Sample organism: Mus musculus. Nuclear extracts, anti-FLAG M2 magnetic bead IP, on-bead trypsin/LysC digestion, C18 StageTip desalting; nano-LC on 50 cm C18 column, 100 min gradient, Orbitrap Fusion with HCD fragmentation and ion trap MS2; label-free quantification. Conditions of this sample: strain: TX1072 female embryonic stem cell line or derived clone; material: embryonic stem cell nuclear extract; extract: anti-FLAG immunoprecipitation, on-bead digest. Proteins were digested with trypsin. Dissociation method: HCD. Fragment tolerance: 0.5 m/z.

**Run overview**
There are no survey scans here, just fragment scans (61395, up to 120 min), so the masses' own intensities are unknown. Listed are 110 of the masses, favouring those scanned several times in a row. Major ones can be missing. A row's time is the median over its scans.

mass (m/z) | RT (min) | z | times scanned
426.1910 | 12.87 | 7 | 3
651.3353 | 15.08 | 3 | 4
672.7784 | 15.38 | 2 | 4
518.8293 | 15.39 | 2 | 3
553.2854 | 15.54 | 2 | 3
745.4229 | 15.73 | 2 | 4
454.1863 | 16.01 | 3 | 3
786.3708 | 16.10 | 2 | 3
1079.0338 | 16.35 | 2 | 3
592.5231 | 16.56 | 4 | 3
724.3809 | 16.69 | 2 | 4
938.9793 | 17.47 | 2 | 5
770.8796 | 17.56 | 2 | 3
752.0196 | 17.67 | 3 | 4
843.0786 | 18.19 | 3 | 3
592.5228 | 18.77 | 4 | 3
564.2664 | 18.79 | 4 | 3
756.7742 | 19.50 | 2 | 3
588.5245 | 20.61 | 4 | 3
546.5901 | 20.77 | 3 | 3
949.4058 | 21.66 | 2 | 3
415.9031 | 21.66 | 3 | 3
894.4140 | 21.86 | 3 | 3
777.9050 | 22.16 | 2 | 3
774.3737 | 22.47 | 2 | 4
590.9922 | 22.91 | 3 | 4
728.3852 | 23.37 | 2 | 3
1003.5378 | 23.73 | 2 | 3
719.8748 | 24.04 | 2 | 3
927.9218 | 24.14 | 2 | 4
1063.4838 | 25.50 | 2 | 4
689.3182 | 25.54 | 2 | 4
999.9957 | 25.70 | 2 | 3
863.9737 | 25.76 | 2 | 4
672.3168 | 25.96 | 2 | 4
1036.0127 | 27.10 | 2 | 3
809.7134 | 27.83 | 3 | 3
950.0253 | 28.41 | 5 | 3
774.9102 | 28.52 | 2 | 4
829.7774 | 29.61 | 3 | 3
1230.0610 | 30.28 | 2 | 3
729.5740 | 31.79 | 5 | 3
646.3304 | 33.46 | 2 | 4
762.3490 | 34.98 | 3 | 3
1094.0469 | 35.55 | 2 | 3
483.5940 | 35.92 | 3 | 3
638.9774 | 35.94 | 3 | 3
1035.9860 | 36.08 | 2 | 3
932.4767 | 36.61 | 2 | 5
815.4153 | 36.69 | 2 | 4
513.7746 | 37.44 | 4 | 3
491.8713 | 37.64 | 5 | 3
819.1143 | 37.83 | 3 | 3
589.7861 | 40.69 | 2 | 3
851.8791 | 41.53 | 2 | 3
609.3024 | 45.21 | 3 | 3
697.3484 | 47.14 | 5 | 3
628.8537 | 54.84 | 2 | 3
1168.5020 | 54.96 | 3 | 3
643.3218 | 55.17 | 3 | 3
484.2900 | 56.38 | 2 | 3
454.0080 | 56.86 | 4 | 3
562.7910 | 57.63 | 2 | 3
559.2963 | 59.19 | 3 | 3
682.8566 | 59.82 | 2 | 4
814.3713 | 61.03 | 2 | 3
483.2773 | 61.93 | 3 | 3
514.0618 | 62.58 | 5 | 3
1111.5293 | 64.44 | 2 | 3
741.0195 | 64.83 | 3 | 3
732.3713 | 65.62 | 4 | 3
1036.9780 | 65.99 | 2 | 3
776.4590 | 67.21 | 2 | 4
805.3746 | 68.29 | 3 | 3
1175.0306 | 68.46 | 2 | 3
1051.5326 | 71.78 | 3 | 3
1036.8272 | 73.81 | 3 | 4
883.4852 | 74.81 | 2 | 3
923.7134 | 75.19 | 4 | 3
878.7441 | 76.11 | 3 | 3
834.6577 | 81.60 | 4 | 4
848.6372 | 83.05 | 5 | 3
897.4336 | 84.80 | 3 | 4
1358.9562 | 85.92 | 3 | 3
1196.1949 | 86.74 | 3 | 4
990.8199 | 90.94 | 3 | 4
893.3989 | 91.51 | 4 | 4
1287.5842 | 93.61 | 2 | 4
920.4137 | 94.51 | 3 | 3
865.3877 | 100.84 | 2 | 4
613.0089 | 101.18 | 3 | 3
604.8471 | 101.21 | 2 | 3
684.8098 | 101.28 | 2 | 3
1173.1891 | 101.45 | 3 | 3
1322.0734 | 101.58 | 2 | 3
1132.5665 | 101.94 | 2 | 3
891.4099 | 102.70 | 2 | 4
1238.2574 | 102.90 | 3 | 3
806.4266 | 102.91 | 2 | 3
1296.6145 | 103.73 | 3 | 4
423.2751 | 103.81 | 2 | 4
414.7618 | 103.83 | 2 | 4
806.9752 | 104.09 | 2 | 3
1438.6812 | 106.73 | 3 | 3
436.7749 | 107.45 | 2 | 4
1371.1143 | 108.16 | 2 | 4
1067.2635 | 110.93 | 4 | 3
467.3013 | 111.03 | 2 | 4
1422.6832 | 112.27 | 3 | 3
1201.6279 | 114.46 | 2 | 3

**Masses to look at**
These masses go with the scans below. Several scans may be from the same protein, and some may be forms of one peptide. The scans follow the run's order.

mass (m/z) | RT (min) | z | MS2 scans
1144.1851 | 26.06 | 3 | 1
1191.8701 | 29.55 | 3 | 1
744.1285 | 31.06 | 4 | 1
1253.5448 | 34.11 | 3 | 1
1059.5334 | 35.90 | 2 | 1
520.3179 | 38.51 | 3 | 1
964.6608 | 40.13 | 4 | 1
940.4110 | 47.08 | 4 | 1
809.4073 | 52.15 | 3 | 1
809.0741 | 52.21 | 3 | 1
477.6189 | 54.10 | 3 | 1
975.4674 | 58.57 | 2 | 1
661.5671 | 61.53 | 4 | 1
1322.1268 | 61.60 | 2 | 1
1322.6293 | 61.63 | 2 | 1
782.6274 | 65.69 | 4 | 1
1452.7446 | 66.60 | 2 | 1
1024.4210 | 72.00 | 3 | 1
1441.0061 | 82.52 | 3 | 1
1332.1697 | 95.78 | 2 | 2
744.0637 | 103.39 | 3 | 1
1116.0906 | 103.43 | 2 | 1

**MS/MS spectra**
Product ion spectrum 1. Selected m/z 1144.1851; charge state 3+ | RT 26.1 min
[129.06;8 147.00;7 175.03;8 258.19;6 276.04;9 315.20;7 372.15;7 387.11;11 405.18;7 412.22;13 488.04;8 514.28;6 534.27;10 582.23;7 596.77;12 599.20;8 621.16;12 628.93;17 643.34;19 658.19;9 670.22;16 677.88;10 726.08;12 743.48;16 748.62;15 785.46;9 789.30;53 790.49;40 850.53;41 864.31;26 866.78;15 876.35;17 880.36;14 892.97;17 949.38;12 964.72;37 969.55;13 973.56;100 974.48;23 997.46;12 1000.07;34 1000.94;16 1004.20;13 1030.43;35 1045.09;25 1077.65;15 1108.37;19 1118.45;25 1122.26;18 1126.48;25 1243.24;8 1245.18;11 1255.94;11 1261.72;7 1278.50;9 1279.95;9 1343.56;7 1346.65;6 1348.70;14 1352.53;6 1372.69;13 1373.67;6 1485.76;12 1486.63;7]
Proposed peptide: GKQADVADQQTTELPAENGETENQSPASEEEK
Conf.: confident, 99%
Source protein: Non-histone chromosomal protein HMG-14 (Hmgn1, P18608)
Peak annotations:
mz,ion
147.00,y1
276.04,y2
405.18,y3
534.27,y4
621.16,y5
789.30,y7
876.35,y8
1118.45,y10
973.56,y18(2+)
1030.43,y19(2+)
599.20,b6
670.22,b7
785.46,b8
1372.69,b13
1485.76,b14
743.48,b14(2+)
949.38,b18(2+)
1278.50,b24(2+)
129.06,y1-H2O
258.19,y2-H2O
387.11,y3-H2O
880.36,y16-H2O(2+)
582.23,b6-NH3
1373.67,b13 M+1
1486.63,b14 M+1

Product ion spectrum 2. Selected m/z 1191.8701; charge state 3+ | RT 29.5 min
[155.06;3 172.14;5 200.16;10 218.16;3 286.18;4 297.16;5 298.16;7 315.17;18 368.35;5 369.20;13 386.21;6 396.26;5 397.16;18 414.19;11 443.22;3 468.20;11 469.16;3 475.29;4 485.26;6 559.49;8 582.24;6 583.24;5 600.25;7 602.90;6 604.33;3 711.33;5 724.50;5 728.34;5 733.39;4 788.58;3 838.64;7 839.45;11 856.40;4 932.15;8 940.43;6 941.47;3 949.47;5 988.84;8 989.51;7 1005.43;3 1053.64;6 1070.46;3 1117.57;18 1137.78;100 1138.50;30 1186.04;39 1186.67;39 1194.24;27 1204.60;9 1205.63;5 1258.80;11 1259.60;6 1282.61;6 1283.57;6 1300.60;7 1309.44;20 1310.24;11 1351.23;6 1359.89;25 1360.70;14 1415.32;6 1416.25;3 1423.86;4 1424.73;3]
Proposed peptide: QADVADQQTTELPAENGETENQSPASEEEKEAK
Conf.: confident, 99%
Source protein: Non-histone chromosomal protein HMG-14 (Hmgn1, P18608)
Peak annotations:
mz,ion
218.16,y2
475.29,y4
604.33,y5
733.39,y6
1117.57,y10
559.49,y10(2+)
1204.60,y11
788.58,y14(2+)
932.15,y17(2+)
1053.64,y19(2+)
1137.78,y21(2+)
1194.24,y22(2+)
1258.80,y23(2+)
1309.44,y24(2+)
1359.89,y25(2+)
1423.86,y26(2+)
200.16,b2
315.17,b3
414.19,b4
485.26,b5
600.25,b6
728.34,b7
856.40,b8
1300.60,b12
297.16,b3-H2O
298.16,b3-NH3
396.26,b4-H2O
397.16,b4-NH3
468.20,b5-NH3
582.24,b6-H2O
711.33,b7-NH3
1282.61,b12-H2O
172.14,a2
386.21,a4
469.16,b5-NH3 M+1
1205.63,y11 M+1

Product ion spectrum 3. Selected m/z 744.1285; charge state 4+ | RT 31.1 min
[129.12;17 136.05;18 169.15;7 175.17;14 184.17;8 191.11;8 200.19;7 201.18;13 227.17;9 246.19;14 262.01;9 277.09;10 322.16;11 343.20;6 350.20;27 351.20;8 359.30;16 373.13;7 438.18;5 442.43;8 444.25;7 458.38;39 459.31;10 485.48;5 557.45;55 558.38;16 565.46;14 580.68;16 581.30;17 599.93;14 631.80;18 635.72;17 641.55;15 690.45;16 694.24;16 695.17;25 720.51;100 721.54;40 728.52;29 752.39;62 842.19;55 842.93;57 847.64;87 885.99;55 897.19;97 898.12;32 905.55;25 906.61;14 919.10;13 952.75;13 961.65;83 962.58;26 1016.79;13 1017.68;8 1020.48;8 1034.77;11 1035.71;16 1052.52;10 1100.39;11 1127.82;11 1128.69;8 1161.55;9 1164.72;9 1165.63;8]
Proposed peptide: KSEHHLYKPQASSAEVEM[+15.9949]NAYVVLAR
Conf.: fairly confident, 90%
Source protein: Murinoglobulin-1 (Mug1, P28665)
Peak annotations:
mz,ion
175.17,y1
246.19,y2
359.30,y3
458.38,y4
557.45,y5
720.51,y6
905.55,y8
1052.52,y9
847.64,b15(2+)
565.46,b15(3+)
897.19,b16(2+)
961.65,b17(2+)
690.45,b18(3+)
728.52,b19(3+)
1127.82,b20(2+)
752.39,b20(3+)
1164.72,y10-NH3
952.75,b17-H2O(2+)
136.05,immonium Y
459.31,y4 M+1
558.38,y5 M+1
721.54,y6 M+1
906.61,y8 M+1
1165.63,y10-NH3 M+1

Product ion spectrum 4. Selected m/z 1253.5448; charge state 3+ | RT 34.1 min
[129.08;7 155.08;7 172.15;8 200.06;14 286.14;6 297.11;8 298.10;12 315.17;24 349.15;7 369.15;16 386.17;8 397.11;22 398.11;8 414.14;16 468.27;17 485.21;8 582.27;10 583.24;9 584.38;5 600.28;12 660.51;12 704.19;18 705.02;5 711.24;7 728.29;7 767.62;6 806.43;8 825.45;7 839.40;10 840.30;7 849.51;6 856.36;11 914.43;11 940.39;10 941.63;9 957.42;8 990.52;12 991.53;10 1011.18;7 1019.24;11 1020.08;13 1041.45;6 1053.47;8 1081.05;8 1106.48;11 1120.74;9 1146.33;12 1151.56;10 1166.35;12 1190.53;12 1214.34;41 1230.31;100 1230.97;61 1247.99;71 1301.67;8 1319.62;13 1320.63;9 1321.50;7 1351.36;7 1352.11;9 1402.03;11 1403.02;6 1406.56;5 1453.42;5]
Proposed peptide: [-17.0265]-QADVADQQTTELPAENGETENQSPASEEEKEAKSD
Conf.: fairly confident, 90%
Source protein: Non-histone chromosomal protein HMG-14 (Hmgn1, P18608)
Peak annotations:
mz,ion
349.15,y3
806.43,y7
1151.56,y10
1319.62,y12
1406.56,y13
298.10,b3
397.11,b4
468.27,b5
711.24,b7
839.40,b8
940.39,b9
1041.45,b10
1301.67,y12-H2O
1081.05,y20-H2O(2+)
155.08,a2
369.15,a4
1247.99,precursor-H2O(3+)
398.11,b4 M+1
1320.63,y12 M+1

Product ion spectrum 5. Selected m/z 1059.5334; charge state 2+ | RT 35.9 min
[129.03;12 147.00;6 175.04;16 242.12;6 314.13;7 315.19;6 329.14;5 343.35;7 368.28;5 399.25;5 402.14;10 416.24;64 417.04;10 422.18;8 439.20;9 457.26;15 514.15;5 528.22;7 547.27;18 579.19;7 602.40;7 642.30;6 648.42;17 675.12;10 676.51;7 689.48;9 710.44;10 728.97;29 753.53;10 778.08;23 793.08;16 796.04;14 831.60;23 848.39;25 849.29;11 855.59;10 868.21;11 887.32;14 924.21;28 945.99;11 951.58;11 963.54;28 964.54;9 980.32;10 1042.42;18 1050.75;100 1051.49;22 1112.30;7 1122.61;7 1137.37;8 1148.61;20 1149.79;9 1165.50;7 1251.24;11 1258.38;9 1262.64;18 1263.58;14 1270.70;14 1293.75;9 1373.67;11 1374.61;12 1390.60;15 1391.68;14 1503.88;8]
Proposed peptide: ASLGQASIQNGKDSLTMPGSR
Conf.: confident, 99%
Source protein: Serine/threonine-protein kinase MARK2 (Mark2, Q05512)
Peak annotations:
mz,ion
175.04,y1
416.24,y4
547.27,y5
648.42,y6
848.39,y8
963.54,y9
1148.61,y11
1262.64,y12
1390.60,y13
1503.88,y14
796.04,y15(2+)
831.60,y16(2+)
924.21,y18(2+)
329.14,b4
457.26,b5
528.22,b6
1270.70,b13
399.25,y4-NH3
1373.67,y13-NH3
439.20,b5-H2O
710.44,b8-H2O
1050.75,precursor-H2O(2+)
849.29,y8 M+1
964.54,y9 M+1
1149.79,y11 M+1
1263.58,y12 M+1
1391.68,y13 M+1

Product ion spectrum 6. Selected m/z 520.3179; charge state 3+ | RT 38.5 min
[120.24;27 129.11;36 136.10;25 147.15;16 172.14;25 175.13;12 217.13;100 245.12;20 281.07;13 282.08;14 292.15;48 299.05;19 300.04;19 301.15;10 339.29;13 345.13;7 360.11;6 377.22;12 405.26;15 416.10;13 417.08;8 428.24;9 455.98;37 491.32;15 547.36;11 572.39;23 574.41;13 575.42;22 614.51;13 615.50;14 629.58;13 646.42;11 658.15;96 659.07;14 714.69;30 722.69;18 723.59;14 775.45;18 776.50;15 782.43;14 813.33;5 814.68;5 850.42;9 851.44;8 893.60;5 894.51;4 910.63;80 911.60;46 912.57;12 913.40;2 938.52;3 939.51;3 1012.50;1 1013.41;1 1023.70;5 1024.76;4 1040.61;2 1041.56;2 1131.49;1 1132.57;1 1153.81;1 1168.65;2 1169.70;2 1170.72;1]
Proposed peptide: MLSGFIPLKPTVKK
Conf.: confident, 99%
Source protein: Murinoglobulin-1 (Mug1, P28665) (or a close relative)
Peak annotations:
mz,ion
147.15,y1
572.39,y5
813.33,y7
910.63,y8
455.98,y8(2+)
1023.70,y9
614.51,y11(2+)
658.15,y12(2+)
714.69,y13(2+)
245.12,b2
129.11,y1-H2O
893.60,y8-NH3
1168.65,b11-NH3
217.13,a2
120.24,immonium F
911.60,y8 M+1
1169.70,b11-NH3 M+1

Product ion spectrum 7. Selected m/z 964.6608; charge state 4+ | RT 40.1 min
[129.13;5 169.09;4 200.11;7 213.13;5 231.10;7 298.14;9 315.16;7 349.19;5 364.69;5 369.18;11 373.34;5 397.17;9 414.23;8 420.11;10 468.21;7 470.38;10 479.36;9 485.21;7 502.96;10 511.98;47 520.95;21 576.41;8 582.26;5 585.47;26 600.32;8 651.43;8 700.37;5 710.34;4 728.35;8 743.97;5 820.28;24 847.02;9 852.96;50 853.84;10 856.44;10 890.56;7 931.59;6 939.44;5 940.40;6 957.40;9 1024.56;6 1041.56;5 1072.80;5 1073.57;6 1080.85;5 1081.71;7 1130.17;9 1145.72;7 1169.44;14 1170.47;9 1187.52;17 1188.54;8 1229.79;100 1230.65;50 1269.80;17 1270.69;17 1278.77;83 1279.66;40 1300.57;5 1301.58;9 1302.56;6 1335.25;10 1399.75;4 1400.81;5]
Proposed peptide: QADVADQQTTELPAENGETENQSPAS[+79.9663]EEEKEAKSD
Conf.: tentative, 50%
Alternatives: QADVADQQTTELPAENGETENQS[+79.9663]PASEEEKEAKSD (doubtful, 20%); QADVADQQTTELPAENGETENQSPASEEEKEAKS[+79.9663]D (doubtful, 15%)
Source protein: Non-histone chromosomal protein HMG-14 (Hmgn1, P18608)
Peak annotations, assuming the first:
mz,ion
349.19,y3
420.11,y4
743.97,y13(2+)
1072.80,y19(2+)
1130.17,y20(2+)
1278.77,y23(2+)
852.96,y23(3+)
1335.25,y24(2+)
890.56,y24(3+)
200.11,b2
315.16,b3
414.23,b4
485.21,b5
600.32,b6
728.35,b7
856.44,b8
957.40,b9
479.36,b9(2+)
1187.52,b11
1300.57,b12
1301.58,y12-H3PO4
651.43,y12-H3PO4(2+)
1145.72,y21-H3PO4(2+)
298.14,b3-NH3
397.17,b4-NH3
582.26,b6-H2O
710.34,b7-H2O
939.44,b9-H2O
1041.56,b10-NH3
1169.44,b11-H2O
820.28,y23-H3PO4(3+) or y22(3+)
1170.47,b11-H2O M+1
1188.54,b11 M+1

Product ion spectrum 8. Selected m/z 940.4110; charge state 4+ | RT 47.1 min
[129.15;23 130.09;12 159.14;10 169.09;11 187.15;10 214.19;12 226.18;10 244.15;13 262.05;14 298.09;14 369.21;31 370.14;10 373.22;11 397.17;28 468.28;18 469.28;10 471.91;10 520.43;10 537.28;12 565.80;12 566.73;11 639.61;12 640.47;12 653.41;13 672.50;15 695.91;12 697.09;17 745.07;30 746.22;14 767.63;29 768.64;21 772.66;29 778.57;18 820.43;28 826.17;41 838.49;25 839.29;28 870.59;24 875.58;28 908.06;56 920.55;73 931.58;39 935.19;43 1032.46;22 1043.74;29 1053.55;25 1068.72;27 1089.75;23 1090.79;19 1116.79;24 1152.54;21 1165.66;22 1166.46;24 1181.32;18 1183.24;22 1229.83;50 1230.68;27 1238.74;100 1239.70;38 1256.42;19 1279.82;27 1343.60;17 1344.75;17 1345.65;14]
Same neutral mass as scan 4, in a different charge state, but 13 min later. Shared peaks include that scan's b3, b4 and b8.
Proposed peptide: [-17.0265]-QADVADQQTTELPAENGETENQSPASEEEKEAKSD
Conf.: fairly confident, 90%
Source protein: Non-histone chromosomal protein HMG-14 (Hmgn1, P18608)
Peak annotations:
mz,ion
935.19,y8
1238.74,y23(2+)
826.17,y23(3+)
298.09,b3
397.17,b4
839.29,b8
369.21,a4
468.28,b5 or y8(2+)

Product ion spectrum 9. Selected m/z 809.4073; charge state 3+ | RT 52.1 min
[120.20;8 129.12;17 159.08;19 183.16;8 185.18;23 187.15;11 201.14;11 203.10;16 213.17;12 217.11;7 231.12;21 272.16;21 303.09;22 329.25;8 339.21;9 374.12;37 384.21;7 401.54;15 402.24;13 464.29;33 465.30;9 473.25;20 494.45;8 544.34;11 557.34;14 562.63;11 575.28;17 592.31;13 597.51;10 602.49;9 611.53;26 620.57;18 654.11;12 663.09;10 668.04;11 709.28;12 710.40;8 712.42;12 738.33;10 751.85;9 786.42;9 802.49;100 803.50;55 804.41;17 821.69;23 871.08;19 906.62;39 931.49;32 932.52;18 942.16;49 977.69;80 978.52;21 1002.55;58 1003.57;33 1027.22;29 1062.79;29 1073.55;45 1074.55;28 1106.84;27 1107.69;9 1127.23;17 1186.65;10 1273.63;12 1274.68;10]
Proposed peptide: TENGLKQM[+15.9949]SFSLAAEPIQGPYK picked at isotope +1
Conf.: confident, 98%
Source protein: Murinoglobulin-1 (Mug1, P28665) (or a close relative)
Peak annotations:
mz,ion
464.29,y4
592.31,y5
802.49,y7
931.49,y8
1002.55,y9
1073.55,y10
1186.65,y11
1273.63,y12
231.12,b2
402.24,b4
620.57,b11(2+)
712.42,b13(2+)
129.12,y1-H2O
575.28,y5-NH3
213.17,b2-H2O
384.21,b4-H2O
611.53,b11-H2O(2+)
668.04,b12-H2O(2+)
203.10,a2
120.20,immonium F
465.30,y4 M+1
803.50,y7 M+1
932.52,y8 M+1
1003.57,y9 M+1
1074.55,y10 M+1
1274.68,y12 M+1

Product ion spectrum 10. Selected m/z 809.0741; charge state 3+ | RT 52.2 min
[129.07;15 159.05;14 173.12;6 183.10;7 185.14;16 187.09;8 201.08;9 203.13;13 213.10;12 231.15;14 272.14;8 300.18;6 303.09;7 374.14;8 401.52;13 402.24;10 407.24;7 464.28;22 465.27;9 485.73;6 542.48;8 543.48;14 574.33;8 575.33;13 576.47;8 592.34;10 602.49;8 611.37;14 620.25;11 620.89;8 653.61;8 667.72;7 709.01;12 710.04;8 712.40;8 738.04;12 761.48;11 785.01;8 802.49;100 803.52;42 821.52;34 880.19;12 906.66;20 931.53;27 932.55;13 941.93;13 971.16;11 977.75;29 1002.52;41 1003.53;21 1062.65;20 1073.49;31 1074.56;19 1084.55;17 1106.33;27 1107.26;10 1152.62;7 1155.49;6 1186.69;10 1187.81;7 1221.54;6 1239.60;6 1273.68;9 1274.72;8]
Proposed peptide: TENGLKQM[+15.9949]SFSLAAEPIQGPYK
Conf.: confident, 99%
Source protein: Murinoglobulin-1 (Mug1, P28665) (or a close relative)
Peak annotations:
mz,ion
407.24,y3
464.28,y4
592.34,y5
802.49,y7
931.53,y8
1002.52,y9
1073.49,y10
1186.69,y11
1273.68,y12
231.15,b2
173.12,b3(2+)
402.24,b4
1152.62,b10
1239.60,b11
620.25,b11(2+)
712.40,b13(2+)
574.33,y5-H2O
575.33,y5-NH3
213.10,b2-H2O
1221.54,b11-H2O
611.37,b11-H2O(2+)
203.13,a2
803.52,y7 M+1
932.55,y8 M+1
1003.53,y9 M+1
1074.56,y10 M+1
1187.81,y11 M+1
1274.72,y12 M+1

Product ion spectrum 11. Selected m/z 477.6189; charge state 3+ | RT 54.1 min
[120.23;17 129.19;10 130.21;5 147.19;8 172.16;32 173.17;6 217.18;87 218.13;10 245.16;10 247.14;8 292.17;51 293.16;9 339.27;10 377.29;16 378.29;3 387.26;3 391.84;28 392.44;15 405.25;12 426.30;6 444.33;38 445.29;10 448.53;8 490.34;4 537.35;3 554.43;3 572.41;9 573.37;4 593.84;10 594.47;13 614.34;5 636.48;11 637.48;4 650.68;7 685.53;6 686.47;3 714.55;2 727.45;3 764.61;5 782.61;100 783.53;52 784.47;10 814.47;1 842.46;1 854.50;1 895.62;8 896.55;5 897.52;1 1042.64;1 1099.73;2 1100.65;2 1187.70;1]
Relative to scan 6, this peptide measures about 128.10 Da lighter. Recurring here: scan 6's b2 and y1. Shifted by that mass, divided by the ion's charge: that scan's y5 to 444.33 (y4 here), y7 to 685.53 (y6 here), y8 to 782.61 (y7 here), y8(2+) to 391.84 (y7(2+) here), y9 to 895.62 (y8 here).
Proposed peptide: MLSGFIPLKPTVK
Conf.: confident, 99%
Source protein: Murinoglobulin-1 (Mug1, P28665) (or a close relative)
Peak annotations:
mz,ion
147.19,y1
444.33,y4
572.41,y5
685.53,y6
782.61,y7
391.84,y7(2+)
895.62,y8
448.53,y8(2+)
1042.64,y9
1099.73,y10
650.68,y12(2+)
245.16,b2
129.19,y1-H2O
426.30,y4-H2O
554.43,y5-H2O
764.61,y7-H2O
217.18,a2
593.84,y11(2+) or b11(2+)
120.23,immonium F
445.29,y4 M+1
573.37,y5 M+1
783.53,y7 M+1
896.55,y8 M+1

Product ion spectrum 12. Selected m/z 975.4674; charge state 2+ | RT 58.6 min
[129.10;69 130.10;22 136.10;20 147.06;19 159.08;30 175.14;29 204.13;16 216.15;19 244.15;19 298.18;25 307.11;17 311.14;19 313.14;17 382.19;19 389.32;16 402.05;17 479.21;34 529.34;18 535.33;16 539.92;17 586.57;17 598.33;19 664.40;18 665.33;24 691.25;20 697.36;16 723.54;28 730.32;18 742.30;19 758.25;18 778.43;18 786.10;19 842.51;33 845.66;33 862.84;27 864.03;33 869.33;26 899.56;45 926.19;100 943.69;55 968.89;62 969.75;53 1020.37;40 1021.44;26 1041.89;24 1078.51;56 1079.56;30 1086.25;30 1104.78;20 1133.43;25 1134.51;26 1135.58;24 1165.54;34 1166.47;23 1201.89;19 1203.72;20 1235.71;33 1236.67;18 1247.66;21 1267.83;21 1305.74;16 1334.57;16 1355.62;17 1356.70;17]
Proposed peptide: VPNAM[+15.9949]SVNDEVLSVTACGK
Conf.: confident, 99%
Source protein: Murinoglobulin-1 (Mug1, P28665)
Peak annotations:
mz,ion
147.06,y1
204.13,y2
307.11,y3
479.21,y5
665.33,y7
778.43,y8
1235.71,y12
1334.57,y13
926.19,y18(2+)
311.14,b3
382.19,b4
529.34,b5
129.10,y1-H2O
598.33,b6-H2O
697.36,b7-H2O
1355.62,b13-NH3
1236.67,y12 M+1
1356.70,b13-NH3 M+1

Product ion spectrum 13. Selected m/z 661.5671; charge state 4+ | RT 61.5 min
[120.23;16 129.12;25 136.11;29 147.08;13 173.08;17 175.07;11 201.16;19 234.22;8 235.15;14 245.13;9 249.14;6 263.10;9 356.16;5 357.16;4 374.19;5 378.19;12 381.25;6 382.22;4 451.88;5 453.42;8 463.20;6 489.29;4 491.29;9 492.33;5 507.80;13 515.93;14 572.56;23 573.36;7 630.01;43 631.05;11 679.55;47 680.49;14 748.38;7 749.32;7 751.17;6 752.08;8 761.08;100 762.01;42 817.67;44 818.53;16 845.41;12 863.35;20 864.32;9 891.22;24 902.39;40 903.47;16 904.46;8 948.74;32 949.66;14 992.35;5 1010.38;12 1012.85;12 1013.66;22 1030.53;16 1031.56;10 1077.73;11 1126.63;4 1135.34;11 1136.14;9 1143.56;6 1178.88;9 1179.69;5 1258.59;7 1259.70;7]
Proposed peptide: LSSSDEEDFLYVDIKGPTHEFSK
Conf.: confident, 99%
Source protein: Murinoglobulin-1 (Mug1, P28665)
Peak annotations:
mz,ion
147.08,y1
234.22,y2
381.25,y3
845.41,y7
902.39,y8
451.88,y8(2+)
1030.53,y9
515.93,y9(2+)
1143.56,y10
572.56,y10(2+)
1258.59,y11
630.01,y11(2+)
679.55,y12(2+)
453.42,y12(3+)
761.08,y13(2+)
507.80,y13(3+)
817.67,y14(2+)
1012.85,y17(2+)
1077.73,y18(2+)
1135.34,y19(2+)
1178.88,y20(2+)
201.16,b2
863.35,b8
1010.38,b9
129.12,y1-H2O
992.35,b9-H2O
173.08,a2
891.22,y15(2+) or b16-H2O(2+)
948.74,y16(2+) or b17(2+)
136.11,immonium Y
864.32,b8 M+1
903.47,y8 M+1
1031.56,y9 M+1
1259.70,y11 M+1

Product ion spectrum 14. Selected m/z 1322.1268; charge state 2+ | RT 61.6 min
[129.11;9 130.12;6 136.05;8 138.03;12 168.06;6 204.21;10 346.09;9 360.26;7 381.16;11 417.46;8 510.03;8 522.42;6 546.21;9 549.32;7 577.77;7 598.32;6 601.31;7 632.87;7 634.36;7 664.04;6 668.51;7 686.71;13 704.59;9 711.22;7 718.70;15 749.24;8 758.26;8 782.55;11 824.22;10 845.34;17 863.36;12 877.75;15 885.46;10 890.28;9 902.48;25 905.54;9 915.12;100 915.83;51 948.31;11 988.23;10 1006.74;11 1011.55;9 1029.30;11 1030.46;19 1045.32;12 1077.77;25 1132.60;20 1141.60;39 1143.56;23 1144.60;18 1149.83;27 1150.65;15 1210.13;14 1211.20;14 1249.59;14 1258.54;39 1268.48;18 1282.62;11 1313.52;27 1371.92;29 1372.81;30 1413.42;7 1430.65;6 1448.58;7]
Same neutral mass as scan 13, in a different charge state and at about the same time. Recurring here: scan 13's b8, y3, y7, y8, y9, y10, y11 and y18(2+).
Proposed peptide: LSSSDEEDFLYVDIKGPTHEFSK
Conf.: fairly confident, 90%
Source protein: Murinoglobulin-1 (Mug1, P28665)
Peak annotations:
mz,ion
381.16,y3
845.34,y7
902.48,y8
1030.46,y9
1143.56,y10
1258.54,y11
1077.77,y18(2+)
863.36,b8
129.11,y1-H2O
601.31,b6-H2O
1268.48,b11-H2O
948.31,y16(2+) or b17(2+)
136.05,immonium Y
1144.60,y10 M+1

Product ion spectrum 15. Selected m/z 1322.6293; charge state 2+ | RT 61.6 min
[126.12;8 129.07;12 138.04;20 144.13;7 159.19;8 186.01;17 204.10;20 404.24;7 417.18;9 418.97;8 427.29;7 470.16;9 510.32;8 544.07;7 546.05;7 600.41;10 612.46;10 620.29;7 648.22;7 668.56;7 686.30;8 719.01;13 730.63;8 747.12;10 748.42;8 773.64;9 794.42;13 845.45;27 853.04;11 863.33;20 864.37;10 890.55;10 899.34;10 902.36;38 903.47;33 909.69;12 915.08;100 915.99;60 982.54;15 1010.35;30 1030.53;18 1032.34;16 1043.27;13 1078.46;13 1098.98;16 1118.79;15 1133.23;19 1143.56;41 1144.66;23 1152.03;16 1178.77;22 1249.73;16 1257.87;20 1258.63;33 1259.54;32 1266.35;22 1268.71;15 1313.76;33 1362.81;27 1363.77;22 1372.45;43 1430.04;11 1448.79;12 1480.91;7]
Proposed peptide: LSSSDEEDFLYVDIKGPTHEFSK picked at isotope +1
Conf.: fairly confident, 90%
Source protein: Murinoglobulin-1 (Mug1, P28665)
Peak annotations:
mz,ion
510.32,y4
845.45,y7
902.36,y8
1030.53,y9
1143.56,y10
1258.63,y11
1178.77,y20(2+)
863.33,b8
1010.35,b9
129.07,y1-H2O
748.42,y6 or b7
864.37,b8 M+1
1144.66,y10 M+1
1259.54,y11 M+1

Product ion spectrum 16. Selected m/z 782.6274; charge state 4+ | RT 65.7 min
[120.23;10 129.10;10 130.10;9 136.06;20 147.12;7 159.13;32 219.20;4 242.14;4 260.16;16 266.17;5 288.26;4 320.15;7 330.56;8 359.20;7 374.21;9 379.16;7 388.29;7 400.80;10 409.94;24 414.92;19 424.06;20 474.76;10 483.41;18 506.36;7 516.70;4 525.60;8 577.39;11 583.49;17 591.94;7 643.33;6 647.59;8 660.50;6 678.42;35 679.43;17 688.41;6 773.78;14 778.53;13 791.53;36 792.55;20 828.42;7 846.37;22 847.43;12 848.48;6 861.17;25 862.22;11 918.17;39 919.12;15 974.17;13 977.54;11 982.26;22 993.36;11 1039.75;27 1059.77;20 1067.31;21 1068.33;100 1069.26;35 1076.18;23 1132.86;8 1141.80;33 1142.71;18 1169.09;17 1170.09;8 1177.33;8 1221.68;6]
Proposed peptide: HKDGSYSAFGDQNGEREGNTWLTAFVLK
Conf.: confident, 99%
Source protein: Murinoglobulin-1 (Mug1, P28665) (or a close relative)
Peak annotations:
mz,ion
147.12,y1
260.16,y2
359.20,y3
506.36,y4
577.39,y5
678.42,y6
791.53,y7
977.54,y8
861.17,y15(2+)
918.17,y16(2+)
982.26,y17(2+)
1039.75,y18(2+)
1068.33,y19(2+)
1141.80,y20(2+)
1177.33,y21(2+)
266.17,b2
688.41,b6
388.29,b7(2+)
846.37,b8
424.06,b8(2+)
993.36,b9
583.49,b11(2+)
647.59,b12(2+)
1076.18,b20(2+)
1169.09,b21(2+)
129.10,y1-H2O
242.14,y2-H2O
660.50,y6-H2O
828.42,b8-H2O
120.23,immonium F
136.06,immonium Y
159.13,immonium W
679.43,y6 M+1
792.55,y7 M+1
847.43,b8 M+1

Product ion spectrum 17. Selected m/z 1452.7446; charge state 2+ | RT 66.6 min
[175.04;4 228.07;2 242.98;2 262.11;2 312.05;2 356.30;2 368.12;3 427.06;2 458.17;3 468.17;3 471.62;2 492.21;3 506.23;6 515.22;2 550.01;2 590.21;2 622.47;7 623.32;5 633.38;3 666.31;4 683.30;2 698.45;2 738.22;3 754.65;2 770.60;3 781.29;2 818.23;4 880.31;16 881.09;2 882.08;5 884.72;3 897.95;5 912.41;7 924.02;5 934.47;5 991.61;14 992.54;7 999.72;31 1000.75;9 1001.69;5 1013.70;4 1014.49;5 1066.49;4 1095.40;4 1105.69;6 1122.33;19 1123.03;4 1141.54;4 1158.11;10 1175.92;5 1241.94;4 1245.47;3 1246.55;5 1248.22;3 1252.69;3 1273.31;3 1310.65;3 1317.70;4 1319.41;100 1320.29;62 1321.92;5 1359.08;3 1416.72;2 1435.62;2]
Proposed peptide: AGFQSVAPSGGAGASGGAGVAAALGPGGTPGPPVR picked at isotope +1
Conf.: fairly confident, 90%
Source protein: SWI/SNF-related matrix-associated actin-dependent regulator of chromatin subfamily D member 1 (Smarcd1, Q61466)
Peak annotations:
mz,ion
175.04,y1
468.17,y4
622.47,y6
934.47,y10
991.61,y11
1246.55,y14
1317.70,y15
1416.72,y16
1122.33,y28(2+)
590.21,b6
1245.47,b15
1141.54,b14-NH3
633.38,a7
992.54,y11 M+1

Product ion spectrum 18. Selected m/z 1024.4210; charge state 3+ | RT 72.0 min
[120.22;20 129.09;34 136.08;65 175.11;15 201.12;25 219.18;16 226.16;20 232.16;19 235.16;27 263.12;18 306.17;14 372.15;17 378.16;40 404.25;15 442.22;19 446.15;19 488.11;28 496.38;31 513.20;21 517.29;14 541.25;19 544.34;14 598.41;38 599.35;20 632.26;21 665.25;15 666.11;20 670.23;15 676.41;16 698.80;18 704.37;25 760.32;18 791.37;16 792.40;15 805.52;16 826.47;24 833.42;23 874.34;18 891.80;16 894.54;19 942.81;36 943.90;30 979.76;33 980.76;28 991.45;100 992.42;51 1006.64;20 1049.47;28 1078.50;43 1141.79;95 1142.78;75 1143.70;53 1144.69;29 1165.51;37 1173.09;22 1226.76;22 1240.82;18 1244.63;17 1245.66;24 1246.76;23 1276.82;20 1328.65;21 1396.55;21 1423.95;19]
Proposed peptide: VYDYYETDEM[+15.9949]AFAEYSSPCSTDKQNV
Conf.: confident, 99%
Source protein: Murinoglobulin-1 (Mug1, P28665)
Peak annotations:
mz,ion
232.16,y2
704.37,y6
791.37,y7
894.54,y8
991.45,y9
496.38,y9(2+)
1078.50,y10
1165.51,y11
1328.65,y12
874.34,y16(2+)
263.12,b2
378.16,b3
541.25,b4
833.42,b6
1049.47,b8
1396.55,b11
698.80,b11(2+)
235.16,a2
513.20,a4
120.22,immonium F
136.08,immonium Y
992.42,y9 M+1

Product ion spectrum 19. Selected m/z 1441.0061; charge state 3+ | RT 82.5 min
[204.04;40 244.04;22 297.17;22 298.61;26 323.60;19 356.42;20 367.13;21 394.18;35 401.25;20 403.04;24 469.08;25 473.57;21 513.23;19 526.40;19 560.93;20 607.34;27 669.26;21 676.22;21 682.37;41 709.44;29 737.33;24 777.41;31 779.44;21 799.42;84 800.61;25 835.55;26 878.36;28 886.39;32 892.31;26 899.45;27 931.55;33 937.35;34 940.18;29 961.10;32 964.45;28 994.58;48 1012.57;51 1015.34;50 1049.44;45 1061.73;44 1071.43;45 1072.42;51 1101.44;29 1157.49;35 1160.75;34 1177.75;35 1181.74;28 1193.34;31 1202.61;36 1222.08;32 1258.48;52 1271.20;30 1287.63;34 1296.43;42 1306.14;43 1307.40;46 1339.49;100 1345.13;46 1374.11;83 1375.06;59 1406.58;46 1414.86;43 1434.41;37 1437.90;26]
Proposed peptide: no peptide assigned

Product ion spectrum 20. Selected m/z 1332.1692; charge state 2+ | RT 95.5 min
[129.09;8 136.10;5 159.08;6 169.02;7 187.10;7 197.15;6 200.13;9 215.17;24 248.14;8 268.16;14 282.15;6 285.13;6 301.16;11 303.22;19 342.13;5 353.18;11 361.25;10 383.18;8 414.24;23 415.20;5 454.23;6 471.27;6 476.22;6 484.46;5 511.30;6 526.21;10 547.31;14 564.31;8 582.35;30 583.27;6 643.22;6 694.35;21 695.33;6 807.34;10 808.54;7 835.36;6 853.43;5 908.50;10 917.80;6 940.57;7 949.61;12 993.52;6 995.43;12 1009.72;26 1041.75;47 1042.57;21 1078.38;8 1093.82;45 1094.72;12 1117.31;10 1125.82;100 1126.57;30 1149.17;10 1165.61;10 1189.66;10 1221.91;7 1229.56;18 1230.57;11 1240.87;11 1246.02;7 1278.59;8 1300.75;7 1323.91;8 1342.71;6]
Proposed peptide: LTAQPAPSPEDLTLSM[+15.9949]STIM[+15.9949]WLTK
Conf.: confident, 99%
Source protein: Murinoglobulin-1 (Mug1, P28665)
Peak annotations:
mz,ion
248.14,y2
361.25,y3
547.31,y4
694.35,y5
807.34,y6
908.50,y7
995.43,y8
1229.56,y10
1342.71,y11
949.61,y16(2+)
1041.75,y18(2+)
1125.82,y20(2+)
1189.66,y21(2+)
215.17,b2
414.24,b4
511.30,b5
582.35,b6
129.09,y1-H2O
940.57,y16-H2O(2+)
197.15,b2-H2O
268.16,b3-H2O
564.31,b6-H2O
187.10,a2
835.36,a9
159.08,immonium W
415.20,b4 M+1
583.27,b6 M+1
695.33,y5 M+1
1230.57,y10 M+1

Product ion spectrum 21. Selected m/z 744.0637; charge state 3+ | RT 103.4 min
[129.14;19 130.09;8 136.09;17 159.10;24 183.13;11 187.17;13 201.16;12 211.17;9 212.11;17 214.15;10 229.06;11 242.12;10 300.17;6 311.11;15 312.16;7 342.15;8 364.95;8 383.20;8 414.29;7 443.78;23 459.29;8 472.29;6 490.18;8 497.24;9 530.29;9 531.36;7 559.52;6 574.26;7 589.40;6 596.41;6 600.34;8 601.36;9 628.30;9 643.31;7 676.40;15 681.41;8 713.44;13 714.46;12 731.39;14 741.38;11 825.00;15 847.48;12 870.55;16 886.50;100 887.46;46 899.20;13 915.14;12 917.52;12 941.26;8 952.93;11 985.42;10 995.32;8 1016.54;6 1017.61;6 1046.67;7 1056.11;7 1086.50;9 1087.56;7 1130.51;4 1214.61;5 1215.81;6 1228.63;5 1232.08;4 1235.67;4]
Proposed peptide: QLSAFAIWVQTVPLTCNNPK
Conf.: fairly confident, 90%
Source protein: Murinoglobulin-1 (Mug1, P28665)
Peak annotations:
mz,ion
472.29,y4
676.40,y6
886.50,y8
443.78,y8(2+)
985.42,y9
1086.50,y10
1214.61,y11
995.32,y18(2+)
242.12,b2
731.39,b7
917.52,b8
1016.54,b9
129.14,y1-H2O
741.38,y13-H2O(2+)
311.11,b3-H2O
383.20,b4-NH3
530.29,b5-NH3
600.34,b6-H2O
601.36,b6-NH3
713.44,b7-H2O
1228.63,b11-NH3
214.15,a2
159.10,immonium W
887.46,y8 M+1
1087.56,y10 M+1

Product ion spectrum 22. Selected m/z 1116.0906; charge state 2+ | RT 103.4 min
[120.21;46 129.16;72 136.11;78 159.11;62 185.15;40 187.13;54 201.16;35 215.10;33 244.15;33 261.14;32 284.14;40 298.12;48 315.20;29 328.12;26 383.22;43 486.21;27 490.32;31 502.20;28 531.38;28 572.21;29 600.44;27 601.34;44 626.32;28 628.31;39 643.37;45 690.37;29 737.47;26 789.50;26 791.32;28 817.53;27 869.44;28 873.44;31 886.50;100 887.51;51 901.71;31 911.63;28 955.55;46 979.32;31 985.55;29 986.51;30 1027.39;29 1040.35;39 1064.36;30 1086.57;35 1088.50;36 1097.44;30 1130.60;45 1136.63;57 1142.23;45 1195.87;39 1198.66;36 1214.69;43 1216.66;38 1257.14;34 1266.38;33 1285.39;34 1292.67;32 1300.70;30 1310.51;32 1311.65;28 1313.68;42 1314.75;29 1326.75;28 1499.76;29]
Proposed peptide: QLSAFAIWVQTVPLTCNNPK picked at isotope +1
Conf.: fairly confident, 90%
Source protein: Murinoglobulin-1 (Mug1, P28665)
Peak annotations:
mz,ion
244.15,y2
789.50,y7
886.50,y8
985.55,y9
1086.57,y10
1214.69,y11
1313.68,y12
1499.76,y13
129.16,y1-H2O
869.44,y8-NH3
383.22,b4-NH3
600.44,b6-H2O
601.34,b6-NH3
1326.75,b12-H2O
120.21,immonium F
159.11,immonium W
887.51,y8 M+1
1314.75,y12 M+1

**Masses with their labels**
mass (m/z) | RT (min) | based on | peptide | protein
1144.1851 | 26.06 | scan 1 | GKQADVADQQTTELPAENGETENQSPASEEEK | Hmgn1
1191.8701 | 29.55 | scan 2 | QADVADQQTTELPAENGETENQSPASEEEKEAK | Hmgn1
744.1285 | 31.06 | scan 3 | KSEHHLYKPQASSAEVEM[+15.9949]NAYVVLAR | Mug1
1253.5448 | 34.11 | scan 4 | [-17.0265]-QADVADQQTTELPAENGETENQSPASEEEKEAKSD | Hmgn1
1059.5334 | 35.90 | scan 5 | ASLGQASIQNGKDSLTMPGSR | Mark2
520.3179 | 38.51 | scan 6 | MLSGFIPLKPTVKK | Mug1 (or a close relative)
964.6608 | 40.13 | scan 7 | QADVADQQTTELPAENGETENQSPAS[+79.9663]EEEKEAKSD (site uncertain) | Hmgn1
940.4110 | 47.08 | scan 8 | [-17.0265]-QADVADQQTTELPAENGETENQSPASEEEKEAKSD | Hmgn1
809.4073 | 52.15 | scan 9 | TENGLKQM[+15.9949]SFSLAAEPIQGPYK picked at isotope +1 | Mug1 (or a close relative)
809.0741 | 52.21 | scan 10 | TENGLKQM[+15.9949]SFSLAAEPIQGPYK | Mug1 (or a close relative)
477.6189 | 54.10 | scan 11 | MLSGFIPLKPTVK | Mug1 (or a close relative)
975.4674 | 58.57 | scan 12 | VPNAM[+15.9949]SVNDEVLSVTACGK | Mug1
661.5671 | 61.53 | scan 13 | LSSSDEEDFLYVDIKGPTHEFSK | Mug1
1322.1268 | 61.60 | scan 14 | LSSSDEEDFLYVDIKGPTHEFSK | Mug1
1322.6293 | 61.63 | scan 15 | LSSSDEEDFLYVDIKGPTHEFSK picked at isotope +1 | Mug1
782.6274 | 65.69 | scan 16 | HKDGSYSAFGDQNGEREGNTWLTAFVLK | Mug1 (or a close relative)
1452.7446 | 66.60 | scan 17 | AGFQSVAPSGGAGASGGAGVAAALGPGGTPGPPVR picked at isotope +1 | Smarcd1
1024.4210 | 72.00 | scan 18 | VYDYYETDEM[+15.9949]AFAEYSSPCSTDKQNV | Mug1
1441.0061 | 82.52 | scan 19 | unknown | -
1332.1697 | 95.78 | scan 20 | LTAQPAPSPEDLTLSM[+15.9949]STIM[+15.9949]WLTK | Mug1
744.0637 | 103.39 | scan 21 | QLSAFAIWVQTVPLTCNNPK | Mug1
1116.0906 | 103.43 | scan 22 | QLSAFAIWVQTVPLTCNNPK picked at isotope +1 | Mug1

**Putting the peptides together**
- Scans 1, 2, 4, 7 and 8: 3 peptides of Non-histone chromosomal protein HMG-14 (Hmgn1, P18608). These scans cover residues 60-96 of its 96 residues.
- Scans 3, 6, 9, 10, 11, 12, 13, 14, 15, 16, 18, 20, 21 and 22: 10 peptides of Murinoglobulin-1 (Mug1, P28665). These scans cover residues 94-116, 183-204, 235-253, 1022-1049, 1193-1242, 1339-1358, 1387-1400 and 1451-1476 of its 1476 residues. 4 of the peptides could also come from a close relative.